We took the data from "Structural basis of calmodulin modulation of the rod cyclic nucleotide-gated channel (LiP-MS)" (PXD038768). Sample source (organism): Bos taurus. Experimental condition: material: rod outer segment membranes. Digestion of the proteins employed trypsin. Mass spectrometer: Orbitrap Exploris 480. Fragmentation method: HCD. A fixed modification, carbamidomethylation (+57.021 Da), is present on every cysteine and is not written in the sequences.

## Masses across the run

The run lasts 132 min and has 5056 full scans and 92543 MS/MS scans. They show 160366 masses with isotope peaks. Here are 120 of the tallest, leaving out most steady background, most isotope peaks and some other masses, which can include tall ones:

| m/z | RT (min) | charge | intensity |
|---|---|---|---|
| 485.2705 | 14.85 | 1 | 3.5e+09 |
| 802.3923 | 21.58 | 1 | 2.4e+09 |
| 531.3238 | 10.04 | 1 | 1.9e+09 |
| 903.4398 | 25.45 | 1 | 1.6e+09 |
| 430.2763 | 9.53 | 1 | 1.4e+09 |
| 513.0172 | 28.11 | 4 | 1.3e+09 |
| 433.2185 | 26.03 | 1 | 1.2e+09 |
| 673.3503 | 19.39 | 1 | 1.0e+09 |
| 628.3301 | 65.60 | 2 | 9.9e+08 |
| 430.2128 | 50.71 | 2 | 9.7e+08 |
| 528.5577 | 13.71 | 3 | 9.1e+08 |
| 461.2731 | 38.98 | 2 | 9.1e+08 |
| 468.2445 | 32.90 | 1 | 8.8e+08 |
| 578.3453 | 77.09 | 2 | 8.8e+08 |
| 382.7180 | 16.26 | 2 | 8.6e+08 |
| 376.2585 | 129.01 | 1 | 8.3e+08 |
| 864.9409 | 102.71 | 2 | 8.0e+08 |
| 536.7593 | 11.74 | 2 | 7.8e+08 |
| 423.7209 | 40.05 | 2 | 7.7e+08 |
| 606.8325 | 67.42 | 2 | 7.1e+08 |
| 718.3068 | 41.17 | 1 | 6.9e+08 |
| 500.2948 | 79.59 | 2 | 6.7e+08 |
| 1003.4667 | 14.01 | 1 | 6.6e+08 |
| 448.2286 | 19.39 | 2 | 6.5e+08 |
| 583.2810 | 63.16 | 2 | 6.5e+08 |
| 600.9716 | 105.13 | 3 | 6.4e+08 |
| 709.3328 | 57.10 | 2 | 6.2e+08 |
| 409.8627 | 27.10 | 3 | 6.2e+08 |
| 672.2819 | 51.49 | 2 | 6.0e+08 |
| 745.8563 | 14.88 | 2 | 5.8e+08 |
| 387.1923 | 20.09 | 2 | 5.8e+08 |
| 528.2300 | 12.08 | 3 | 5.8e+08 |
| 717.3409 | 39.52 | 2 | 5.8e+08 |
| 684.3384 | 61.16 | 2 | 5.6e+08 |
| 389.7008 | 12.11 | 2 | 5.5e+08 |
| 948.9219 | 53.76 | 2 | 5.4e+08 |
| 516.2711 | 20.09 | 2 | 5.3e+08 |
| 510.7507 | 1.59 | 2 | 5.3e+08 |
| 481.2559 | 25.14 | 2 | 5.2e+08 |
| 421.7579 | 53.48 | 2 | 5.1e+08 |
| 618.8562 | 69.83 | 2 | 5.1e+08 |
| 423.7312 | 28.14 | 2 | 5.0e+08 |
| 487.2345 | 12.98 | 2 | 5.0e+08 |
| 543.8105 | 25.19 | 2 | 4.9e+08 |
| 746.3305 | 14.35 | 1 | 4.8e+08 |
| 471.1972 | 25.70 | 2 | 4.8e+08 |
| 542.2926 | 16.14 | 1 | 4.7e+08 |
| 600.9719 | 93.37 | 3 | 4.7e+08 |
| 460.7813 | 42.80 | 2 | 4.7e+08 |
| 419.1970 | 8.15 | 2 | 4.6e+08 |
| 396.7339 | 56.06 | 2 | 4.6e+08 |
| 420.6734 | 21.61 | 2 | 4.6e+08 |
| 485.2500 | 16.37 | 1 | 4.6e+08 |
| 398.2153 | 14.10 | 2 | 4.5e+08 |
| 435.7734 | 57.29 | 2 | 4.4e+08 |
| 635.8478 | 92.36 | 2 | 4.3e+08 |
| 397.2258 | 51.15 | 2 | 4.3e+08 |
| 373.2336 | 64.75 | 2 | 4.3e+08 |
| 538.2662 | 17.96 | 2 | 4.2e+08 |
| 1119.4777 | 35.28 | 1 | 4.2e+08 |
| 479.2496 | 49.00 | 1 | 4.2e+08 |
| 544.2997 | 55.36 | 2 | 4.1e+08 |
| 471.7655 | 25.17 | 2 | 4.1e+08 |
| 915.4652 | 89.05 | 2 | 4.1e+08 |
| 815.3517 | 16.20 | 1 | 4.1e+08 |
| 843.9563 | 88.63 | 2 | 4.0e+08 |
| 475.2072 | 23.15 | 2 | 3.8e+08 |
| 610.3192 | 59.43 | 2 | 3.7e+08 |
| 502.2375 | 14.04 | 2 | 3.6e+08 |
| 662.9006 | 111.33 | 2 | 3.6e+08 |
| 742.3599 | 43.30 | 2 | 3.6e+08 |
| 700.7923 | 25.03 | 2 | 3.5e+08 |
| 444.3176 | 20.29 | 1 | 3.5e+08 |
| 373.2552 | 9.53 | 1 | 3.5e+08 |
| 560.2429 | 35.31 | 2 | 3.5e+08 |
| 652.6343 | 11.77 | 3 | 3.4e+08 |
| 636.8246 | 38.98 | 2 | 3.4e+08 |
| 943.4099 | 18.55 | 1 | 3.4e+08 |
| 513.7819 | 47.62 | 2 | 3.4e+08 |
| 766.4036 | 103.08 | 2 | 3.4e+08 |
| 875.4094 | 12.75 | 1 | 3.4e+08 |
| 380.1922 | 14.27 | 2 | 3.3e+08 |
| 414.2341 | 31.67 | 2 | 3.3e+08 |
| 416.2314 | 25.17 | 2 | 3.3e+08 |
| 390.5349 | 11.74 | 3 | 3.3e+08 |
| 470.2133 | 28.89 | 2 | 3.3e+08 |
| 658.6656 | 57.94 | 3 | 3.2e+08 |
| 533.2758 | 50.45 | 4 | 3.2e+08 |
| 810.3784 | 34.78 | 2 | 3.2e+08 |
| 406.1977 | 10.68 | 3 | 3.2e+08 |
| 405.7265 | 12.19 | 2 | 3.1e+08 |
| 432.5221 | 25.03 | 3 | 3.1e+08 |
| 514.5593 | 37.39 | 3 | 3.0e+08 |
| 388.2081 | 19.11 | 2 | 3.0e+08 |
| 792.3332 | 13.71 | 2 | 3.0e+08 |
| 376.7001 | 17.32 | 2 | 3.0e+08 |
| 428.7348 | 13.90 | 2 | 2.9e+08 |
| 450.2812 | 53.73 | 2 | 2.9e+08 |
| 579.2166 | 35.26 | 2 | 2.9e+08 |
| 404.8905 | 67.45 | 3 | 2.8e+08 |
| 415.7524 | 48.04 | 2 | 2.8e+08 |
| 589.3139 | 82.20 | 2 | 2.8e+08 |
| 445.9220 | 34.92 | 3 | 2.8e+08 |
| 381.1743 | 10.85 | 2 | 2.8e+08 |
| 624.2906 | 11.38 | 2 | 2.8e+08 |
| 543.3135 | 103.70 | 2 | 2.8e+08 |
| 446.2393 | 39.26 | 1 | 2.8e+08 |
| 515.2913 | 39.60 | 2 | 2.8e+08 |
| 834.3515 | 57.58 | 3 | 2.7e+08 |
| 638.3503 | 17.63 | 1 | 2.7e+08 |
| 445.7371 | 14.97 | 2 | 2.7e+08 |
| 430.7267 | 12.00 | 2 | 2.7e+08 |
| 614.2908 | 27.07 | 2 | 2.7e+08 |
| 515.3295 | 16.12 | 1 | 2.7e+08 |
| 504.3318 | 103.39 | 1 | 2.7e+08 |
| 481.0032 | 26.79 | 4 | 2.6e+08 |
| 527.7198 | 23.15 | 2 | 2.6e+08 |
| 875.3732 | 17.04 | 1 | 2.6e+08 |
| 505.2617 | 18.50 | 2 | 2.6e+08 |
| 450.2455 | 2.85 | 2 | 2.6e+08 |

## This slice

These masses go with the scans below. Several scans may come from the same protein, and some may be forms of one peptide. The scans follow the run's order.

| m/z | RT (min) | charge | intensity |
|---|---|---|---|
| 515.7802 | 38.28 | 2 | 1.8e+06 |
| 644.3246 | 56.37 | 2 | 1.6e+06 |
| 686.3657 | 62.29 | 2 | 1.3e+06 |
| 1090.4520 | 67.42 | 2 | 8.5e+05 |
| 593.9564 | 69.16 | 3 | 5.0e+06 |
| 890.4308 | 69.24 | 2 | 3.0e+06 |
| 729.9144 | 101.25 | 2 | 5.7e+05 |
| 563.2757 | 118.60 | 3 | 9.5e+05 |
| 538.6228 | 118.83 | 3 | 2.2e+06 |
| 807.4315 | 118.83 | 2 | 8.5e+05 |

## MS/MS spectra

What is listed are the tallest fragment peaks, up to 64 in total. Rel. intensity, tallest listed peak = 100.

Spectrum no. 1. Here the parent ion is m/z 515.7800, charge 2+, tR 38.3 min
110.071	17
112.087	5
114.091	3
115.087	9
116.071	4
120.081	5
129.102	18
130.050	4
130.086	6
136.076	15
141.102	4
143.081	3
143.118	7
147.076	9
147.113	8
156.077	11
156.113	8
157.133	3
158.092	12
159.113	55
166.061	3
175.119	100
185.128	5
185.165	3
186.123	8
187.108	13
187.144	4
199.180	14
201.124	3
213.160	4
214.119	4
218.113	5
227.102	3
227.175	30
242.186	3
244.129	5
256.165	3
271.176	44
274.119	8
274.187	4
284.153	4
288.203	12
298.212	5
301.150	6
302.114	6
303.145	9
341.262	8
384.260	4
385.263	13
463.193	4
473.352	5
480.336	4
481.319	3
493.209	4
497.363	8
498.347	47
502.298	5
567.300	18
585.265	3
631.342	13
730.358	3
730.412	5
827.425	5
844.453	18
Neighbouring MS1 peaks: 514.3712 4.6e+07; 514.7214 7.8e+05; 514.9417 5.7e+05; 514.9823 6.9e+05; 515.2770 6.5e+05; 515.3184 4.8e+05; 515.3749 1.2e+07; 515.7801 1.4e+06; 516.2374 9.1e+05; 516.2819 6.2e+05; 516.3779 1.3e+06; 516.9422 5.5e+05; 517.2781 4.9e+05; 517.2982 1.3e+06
Candidates, best first:
1. SVNVENQIK | probable
Source protein: Armadillo repeat containing 10 (ARMC10, A0ABI0NM64)
Marked peaks:
* 129.10 = y1-H2O
* 130.09 = y1-NH3
* 147.11 = y1
* 159.11 = a2
* 187.11 = b2
* 242.19 = y2-H2O
* 301.15 = b3
* 502.30 = y4
* 631.34 = y5
* 730.41 = y6
* 827.43 = y7-NH3
* 844.45 = y7

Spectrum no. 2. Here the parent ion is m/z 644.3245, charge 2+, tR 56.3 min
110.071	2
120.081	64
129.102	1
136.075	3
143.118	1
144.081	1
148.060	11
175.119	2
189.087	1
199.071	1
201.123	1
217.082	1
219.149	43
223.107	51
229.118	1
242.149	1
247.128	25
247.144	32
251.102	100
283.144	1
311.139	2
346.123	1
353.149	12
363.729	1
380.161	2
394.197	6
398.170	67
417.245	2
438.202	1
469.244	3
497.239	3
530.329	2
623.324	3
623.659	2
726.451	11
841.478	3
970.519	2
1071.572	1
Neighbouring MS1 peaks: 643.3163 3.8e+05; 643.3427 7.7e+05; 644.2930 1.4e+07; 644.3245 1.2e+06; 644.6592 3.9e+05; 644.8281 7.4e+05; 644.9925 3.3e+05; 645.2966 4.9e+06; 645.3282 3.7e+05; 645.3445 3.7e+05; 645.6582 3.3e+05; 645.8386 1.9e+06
Candidates, best first:
1. ESTEDPVIIER | probable
Source protein: Armadillo repeat containing 10 (ARMC10, A0ABI0NM64)
Marked peaks:
* 175.12 = y1
* 189.09 = a2
* 199.07 = b2-H2O
* 217.08 = b2
* 363.73 = y6²⁺
* 417.25 = y3
* 530.33 = y4
* 726.45 = y6
* 841.48 = y7
* 970.52 = y8
* 1071.57 = y9

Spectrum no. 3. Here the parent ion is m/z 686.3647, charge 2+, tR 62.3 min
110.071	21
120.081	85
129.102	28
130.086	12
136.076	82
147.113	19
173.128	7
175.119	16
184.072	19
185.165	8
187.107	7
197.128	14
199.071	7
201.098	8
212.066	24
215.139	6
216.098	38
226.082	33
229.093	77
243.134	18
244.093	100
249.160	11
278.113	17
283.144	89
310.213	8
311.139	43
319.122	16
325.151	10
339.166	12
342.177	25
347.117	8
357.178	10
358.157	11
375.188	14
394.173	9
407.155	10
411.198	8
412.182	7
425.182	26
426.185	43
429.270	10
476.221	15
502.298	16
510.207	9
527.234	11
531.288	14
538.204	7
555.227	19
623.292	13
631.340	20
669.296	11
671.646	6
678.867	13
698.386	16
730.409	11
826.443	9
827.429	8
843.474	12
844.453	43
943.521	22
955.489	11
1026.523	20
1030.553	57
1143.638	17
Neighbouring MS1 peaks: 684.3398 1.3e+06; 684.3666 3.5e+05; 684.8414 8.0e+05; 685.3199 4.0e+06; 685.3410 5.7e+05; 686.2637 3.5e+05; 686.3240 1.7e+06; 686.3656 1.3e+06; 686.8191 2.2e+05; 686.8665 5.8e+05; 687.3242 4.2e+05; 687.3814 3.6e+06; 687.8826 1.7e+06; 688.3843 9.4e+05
Relative to scan 1, the neutral mass is about 341.17 Da heavier. The peaks in common include scan 1's y1, y4, y5, y6 and y7.
Candidates, best first:
1. NNLSVNVENQIK | secure
Source protein: Armadillo repeat containing 10 (ARMC10, A0ABI0NM64)
Marked peaks:
* 129.10 = y1-H2O
* 130.09 = y1-NH3
* 147.11 = y1
* 201.10 = a2
* 212.07 = b2-NH3
* 229.09 = b2
* 325.15 = b3-NH3
* 342.18 = b3
* 411.20 = b4-H2O
* 412.18 = b4-NH3
* 502.30 = y4
* 631.34 = y5
* 730.41 = y6
* 826.44 = y7-H2O
* 827.43 = y7-NH3
* 844.45 = y7
* 943.52 = y8
* 1030.55 = y9
* 1143.64 = y10

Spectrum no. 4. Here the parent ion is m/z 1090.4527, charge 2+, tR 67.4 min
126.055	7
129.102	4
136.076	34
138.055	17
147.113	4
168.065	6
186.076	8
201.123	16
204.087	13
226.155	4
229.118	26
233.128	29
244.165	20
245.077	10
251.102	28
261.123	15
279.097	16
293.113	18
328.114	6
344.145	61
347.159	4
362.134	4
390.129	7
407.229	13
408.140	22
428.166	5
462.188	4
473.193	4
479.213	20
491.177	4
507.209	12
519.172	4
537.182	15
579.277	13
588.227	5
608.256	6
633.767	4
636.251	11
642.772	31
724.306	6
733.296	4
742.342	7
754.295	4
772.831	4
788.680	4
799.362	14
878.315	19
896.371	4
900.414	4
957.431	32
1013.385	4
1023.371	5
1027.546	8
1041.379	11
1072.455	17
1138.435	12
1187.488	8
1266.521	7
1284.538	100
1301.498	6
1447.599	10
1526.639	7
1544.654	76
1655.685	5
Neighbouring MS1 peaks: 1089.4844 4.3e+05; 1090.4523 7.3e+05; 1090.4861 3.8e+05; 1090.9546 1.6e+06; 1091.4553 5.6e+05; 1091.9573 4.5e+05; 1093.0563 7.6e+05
Candidates, best first:
1. VEDYEPYPDDGTGYGDYPK | secure
Source protein: NADH dehydrogenase [ubiquinone] 1 beta subcomplex subunit 8, mitochondrial (NDUFB8, Q02372)
Marked peaks:
* 129.10 = y1-H2O
* 136.08 = Y immonium
* 147.11 = y1
* 201.12 = a2
* 226.16 = y2-H2O
* 229.12 = b2
* 233.13 = internal PY-CO
* 244.17 = y2
* 245.08 = internal ED
* 251.10 = internal DY-CO
* 261.12 = internal PY
* 279.10 = internal DY
* 293.11 = internal YE
* 328.11 = internal PDD
* 344.15 = b3
* 390.13 = internal EDY-H2O
* 407.23 = y3
* 408.14 = internal EDY
* 479.21 = a4
* 491.18 = internal YPDD
* 507.21 = b4
* 537.18 = internal EDYE
* 579.28 = y5
* 588.23 = internal PYPDD
* 608.26 = a5
* 633.77 = y12-H2O²⁺
* 636.25 = b5
* 642.77 = y12²⁺
* 724.31 = y13²⁺
* 742.34 = y6
* 772.83 = y14²⁺
* 799.36 = y7
* 896.37 = b7
* 900.41 = y8
* 957.43 = y9
* 1072.46 = y10
* 1187.49 = y11
* 1266.52 = y12-H2O
* 1284.54 = y12
* 1447.60 = y13
* 1526.64 = y14-H2O
* 1544.65 = y14
* 1655.69 = y15-H2O

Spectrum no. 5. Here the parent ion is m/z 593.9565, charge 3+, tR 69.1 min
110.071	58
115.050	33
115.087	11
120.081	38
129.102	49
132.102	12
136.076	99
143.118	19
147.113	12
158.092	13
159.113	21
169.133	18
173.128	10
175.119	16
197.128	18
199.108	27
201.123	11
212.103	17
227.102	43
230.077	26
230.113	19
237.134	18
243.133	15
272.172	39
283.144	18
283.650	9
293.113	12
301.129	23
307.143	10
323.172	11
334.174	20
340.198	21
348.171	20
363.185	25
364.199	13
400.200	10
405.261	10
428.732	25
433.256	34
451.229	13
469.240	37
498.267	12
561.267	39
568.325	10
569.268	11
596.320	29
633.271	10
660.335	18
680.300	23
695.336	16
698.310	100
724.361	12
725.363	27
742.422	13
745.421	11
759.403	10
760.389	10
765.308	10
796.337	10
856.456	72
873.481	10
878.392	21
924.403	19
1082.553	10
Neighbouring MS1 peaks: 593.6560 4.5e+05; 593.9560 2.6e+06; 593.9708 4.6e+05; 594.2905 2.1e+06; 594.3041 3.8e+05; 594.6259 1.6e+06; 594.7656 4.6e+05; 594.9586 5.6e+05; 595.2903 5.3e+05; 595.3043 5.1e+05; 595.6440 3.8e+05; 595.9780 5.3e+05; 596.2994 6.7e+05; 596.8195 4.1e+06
Candidates, best first:
1. GGDPNKEPEPVVHYEI | secure
Source protein: NADH dehydrogenase [ubiquinone] 1 beta subcomplex subunit 8, mitochondrial (NDUFB8, Q02372)
Marked peaks:
* 110.07 = H immonium
* 115.05 = b2
* 132.10 = y1
* 136.08 = Y immonium
* 230.08 = b3
* 243.13 = y2-H2O
* 340.20 = internal PNK
* 400.20 = internal VHY
* 428.73 = y7²⁺
* 433.26 = internal PVVH
* 469.24 = internal PNKE
* 561.27 = y4
* 569.27 = b6
* 596.32 = internal PVVHY
* 660.34 = y5
* 680.30 = b7-H2O
* 695.34 = internal PNKEPE
* 698.31 = b7
* 725.36 = internal PVVHYE
* 759.40 = y6
* 856.46 = y7
* 924.40 = b9
* 1082.55 = y9

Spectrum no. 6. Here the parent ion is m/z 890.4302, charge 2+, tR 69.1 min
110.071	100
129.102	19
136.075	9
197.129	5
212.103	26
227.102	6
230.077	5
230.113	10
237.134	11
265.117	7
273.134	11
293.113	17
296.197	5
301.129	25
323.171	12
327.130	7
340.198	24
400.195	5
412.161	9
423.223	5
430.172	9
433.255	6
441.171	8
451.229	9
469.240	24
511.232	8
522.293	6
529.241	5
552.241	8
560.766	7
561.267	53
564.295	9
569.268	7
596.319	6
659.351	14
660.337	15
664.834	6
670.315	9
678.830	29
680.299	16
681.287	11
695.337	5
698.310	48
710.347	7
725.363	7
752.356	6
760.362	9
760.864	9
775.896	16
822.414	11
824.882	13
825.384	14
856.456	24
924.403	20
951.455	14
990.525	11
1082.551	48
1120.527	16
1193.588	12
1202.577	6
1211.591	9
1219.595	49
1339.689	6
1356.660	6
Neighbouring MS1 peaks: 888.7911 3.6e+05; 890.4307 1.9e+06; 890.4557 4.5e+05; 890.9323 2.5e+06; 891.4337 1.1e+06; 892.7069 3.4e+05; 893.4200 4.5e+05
Same neutral mass as scan 5, at another charge and at about the same time. The peaks in common include scan 5's b3, b6, b7, b9, y4, y5, y7 and y9.
Candidates, best first:
1. GGDPNKEPEPVVHYEI | secure
Source protein: NADH dehydrogenase [ubiquinone] 1 beta subcomplex subunit 8, mitochondrial (NDUFB8, Q02372)
Marked peaks:
* 110.07 = H immonium
* 136.08 = Y immonium
* 197.13 = internal PV
* 212.10 = internal PN
* 227.10 = internal EP
* 230.08 = b3
* 237.13 = internal VH
* 265.12 = internal YE-CO
* 273.13 = internal HY-CO
* 293.11 = internal YE
* 296.20 = internal PVV
* 301.13 = internal HY
* 327.13 = b4
* 340.20 = internal PNK
* 400.20 = internal VHY
* 412.16 = internal HYE-H2O
* 423.22 = internal PEPV
* 430.17 = internal HYE
* 433.26 = internal PVVH
* 441.17 = b5
* 469.24 = internal PNKE
* 511.23 = b10²⁺
* 522.29 = internal PEPVV
* 529.24 = internal VHYE
* 552.24 = b6-NH3
* 560.77 = b11²⁺
* 561.27 = y4
* 569.27 = b6
* 596.32 = internal PVVHY
* 659.35 = internal PEPVVH
* 660.34 = y5
* 670.32 = b13-NH3²⁺
* 678.83 = b13²⁺
* 680.30 = b7-H2O
* 681.29 = b7-NH3
* 695.34 = internal PNKEPE
* 698.31 = b7
* 725.36 = internal PVVHYE
* 760.36 = b14²⁺
* 760.86 = b14²⁺ iso1
* 775.90 = y13²⁺
* 824.88 = b15²⁺
* 825.38 = b15²⁺ iso1
* 856.46 = y7
* 924.40 = b9
* 1082.55 = y9
* 1120.53 = b11
* 1193.59 = y10-H2O
* 1202.58 = b12-NH3
* 1211.59 = y10
* 1219.60 = b12
* 1339.69 = y11
* 1356.66 = b13

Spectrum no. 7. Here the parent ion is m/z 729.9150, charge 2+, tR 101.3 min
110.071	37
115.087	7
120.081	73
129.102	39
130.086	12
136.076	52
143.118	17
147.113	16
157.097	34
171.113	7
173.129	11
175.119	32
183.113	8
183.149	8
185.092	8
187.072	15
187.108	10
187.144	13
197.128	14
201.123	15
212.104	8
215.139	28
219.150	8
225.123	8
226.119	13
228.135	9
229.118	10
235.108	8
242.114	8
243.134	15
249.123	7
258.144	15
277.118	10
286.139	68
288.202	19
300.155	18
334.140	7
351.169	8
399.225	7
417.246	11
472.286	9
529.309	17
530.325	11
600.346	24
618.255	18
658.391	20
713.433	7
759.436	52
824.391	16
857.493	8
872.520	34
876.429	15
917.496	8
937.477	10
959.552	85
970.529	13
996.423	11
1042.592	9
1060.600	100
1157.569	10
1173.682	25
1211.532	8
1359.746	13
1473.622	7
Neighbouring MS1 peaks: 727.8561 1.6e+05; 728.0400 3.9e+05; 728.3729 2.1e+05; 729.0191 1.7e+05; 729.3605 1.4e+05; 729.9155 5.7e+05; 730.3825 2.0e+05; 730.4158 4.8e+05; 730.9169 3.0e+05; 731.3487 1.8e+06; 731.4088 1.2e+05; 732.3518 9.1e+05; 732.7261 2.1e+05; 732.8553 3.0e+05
Candidates, best first:
1. VGELTSLTQIELR | secure
Source protein: Volume-regulated anion channel subunit LRRC8A (LRRC8A, Q08E42)
Marked peaks:
* 129.10 = a2
* 157.10 = b2
* 173.13 = internal SL-CO
* 175.12 = y1
* 183.11 = internal SL-H2O
* 187.07 = internal GE
* 187.14 = internal LT-CO
* 197.13 = internal LT-H2O
* 201.12 = internal SL
* 215.14 = internal LT
* 225.12 = internal EL-H2O
* 243.13 = internal EL
* 258.14 = a3
* 286.14 = b3
* 288.20 = y2
* 300.16 = internal GEL
* 399.23 = b4
* 417.25 = y3
* 530.33 = y4
* 658.39 = y5
* 759.44 = y6
* 872.52 = y7
* 959.55 = y8
* 1060.60 = y9
* 1173.68 = y10
* 1359.75 = y12

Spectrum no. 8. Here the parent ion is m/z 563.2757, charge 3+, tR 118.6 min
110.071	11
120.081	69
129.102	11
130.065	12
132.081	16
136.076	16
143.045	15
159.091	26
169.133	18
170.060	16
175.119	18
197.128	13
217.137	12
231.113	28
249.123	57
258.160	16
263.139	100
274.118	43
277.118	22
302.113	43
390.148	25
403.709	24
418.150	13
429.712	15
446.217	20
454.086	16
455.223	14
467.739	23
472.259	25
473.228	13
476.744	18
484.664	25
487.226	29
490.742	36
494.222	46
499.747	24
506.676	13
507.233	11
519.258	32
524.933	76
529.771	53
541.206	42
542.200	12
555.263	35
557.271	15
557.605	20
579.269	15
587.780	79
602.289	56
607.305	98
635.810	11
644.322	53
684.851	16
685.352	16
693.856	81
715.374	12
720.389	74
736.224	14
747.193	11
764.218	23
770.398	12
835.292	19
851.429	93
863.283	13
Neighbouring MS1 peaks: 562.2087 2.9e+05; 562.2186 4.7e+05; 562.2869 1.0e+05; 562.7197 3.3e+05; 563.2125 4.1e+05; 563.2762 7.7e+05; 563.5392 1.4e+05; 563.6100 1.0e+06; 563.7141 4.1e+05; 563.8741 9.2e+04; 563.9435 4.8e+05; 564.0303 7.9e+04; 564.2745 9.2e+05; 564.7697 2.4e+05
Candidates, best first: unassigned

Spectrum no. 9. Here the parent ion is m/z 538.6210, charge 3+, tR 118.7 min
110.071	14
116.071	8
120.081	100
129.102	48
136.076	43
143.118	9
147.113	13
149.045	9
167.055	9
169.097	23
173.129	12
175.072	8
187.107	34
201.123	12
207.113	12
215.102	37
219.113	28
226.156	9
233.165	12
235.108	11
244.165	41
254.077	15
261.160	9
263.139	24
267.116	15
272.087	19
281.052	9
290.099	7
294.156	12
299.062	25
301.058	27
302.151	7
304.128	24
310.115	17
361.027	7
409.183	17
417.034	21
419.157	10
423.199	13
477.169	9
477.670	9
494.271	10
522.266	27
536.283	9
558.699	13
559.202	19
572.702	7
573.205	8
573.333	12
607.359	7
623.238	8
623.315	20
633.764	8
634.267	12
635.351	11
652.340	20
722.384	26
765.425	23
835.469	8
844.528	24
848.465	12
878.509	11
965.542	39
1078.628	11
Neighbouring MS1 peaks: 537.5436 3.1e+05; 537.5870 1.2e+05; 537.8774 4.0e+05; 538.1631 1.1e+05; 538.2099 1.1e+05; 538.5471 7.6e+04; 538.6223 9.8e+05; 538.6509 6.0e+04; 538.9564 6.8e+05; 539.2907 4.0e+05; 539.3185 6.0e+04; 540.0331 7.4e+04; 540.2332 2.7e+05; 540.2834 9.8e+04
Candidates, best first:
1. VDSSFLSLLDGHVPK | secure
Source protein: Armadillo repeat containing 10 (ARMC10, A0ABI0NM64)
Marked peaks:
* 110.07 = H immonium
* 120.08 = F immonium
* 129.10 = y1-H2O
* 147.11 = y1
* 187.11 = a2
* 215.10 = b2
* 226.16 = y2-H2O
* 244.17 = y2
* 272.09 = internal DSS-H2O
* 290.10 = internal DSS
* 294.16 = internal GHV
* 310.12 = internal DGH
* 409.18 = internal DGHV
* 423.20 = internal LDGH
* 652.34 = y6
* 765.43 = y7
* 878.51 = y8
* 965.54 = y9
* 1078.63 = y10

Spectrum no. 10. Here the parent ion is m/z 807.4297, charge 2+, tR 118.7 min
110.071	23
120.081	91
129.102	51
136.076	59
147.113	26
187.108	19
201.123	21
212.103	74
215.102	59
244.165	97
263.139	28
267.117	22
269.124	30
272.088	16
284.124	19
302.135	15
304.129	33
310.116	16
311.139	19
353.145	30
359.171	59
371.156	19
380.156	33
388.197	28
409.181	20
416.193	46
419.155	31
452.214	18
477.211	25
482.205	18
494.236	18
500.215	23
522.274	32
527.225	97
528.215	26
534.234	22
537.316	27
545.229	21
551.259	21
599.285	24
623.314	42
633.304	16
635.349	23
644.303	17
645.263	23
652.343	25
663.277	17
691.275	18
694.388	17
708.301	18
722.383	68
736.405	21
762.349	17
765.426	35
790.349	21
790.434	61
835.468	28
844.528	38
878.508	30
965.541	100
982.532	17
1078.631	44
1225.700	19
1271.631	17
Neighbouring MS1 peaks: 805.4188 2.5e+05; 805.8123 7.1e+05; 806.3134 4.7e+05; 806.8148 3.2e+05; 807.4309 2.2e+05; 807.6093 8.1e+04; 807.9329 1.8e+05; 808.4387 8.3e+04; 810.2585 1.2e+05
Same neutral mass as scan 9, at another charge and at about the same time. Shared peaks include scan 9's b2, y1, y2, y6, y7, y8, y9 and y10.
Candidates, best first:
1. VDSSFLSLLDGHVPK | secure
Source protein: Armadillo repeat containing 10 (ARMC10, A0ABI0NM64)
Marked peaks:
* 110.07 = H immonium
* 120.08 = F immonium
* 129.10 = y1-H2O
* 147.11 = y1
* 187.11 = a2
* 215.10 = b2
* 244.17 = y2
* 284.12 = b3-H2O
* 302.14 = b3
* 310.12 = internal DGH
* 371.16 = b4-H2O
* 409.18 = internal DGHV
* 537.32 = y5
* 652.34 = y6
* 765.43 = y7
* 878.51 = y8
* 965.54 = y9
* 1078.63 = y10
* 1225.70 = y11
* 1271.63 = b12

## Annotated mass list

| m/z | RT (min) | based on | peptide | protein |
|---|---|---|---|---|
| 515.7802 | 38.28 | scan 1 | SVNVENQIK | ARMC10 |
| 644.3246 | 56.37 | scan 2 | ESTEDPVIIER | ARMC10 |
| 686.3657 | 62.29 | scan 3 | NNLSVNVENQIK | ARMC10 |
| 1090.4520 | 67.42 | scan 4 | VEDYEPYPDDGTGYGDYPK | NDUFB8 |
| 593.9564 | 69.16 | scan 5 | GGDPNKEPEPVVHYEI | NDUFB8 |
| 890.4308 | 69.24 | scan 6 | GGDPNKEPEPVVHYEI | NDUFB8 |
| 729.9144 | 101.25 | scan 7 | VGELTSLTQIELR | LRRC8A |
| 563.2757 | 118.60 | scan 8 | unlabelled | - |
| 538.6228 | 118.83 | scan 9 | VDSSFLSLLDGHVPK | ARMC10 |
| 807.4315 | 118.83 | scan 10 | VDSSFLSLLDGHVPK | ARMC10 |

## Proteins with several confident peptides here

- Scans 1, 2, 3, 9 and 10: 4 peptides of Armadillo repeat containing 10 (ARMC10, A0ABI0NM64). These scans cover residues 71-81, 128-139 and 225-239 of its 307 residues.
- Scans 4, 5 and 6: 2 peptides of NADH dehydrogenase [ubiquinone] 1 beta subcomplex subunit 8, mitochondrial (NDUFB8, Q02372). These scans cover residues 59-77 and 171-186 of its 186 residues.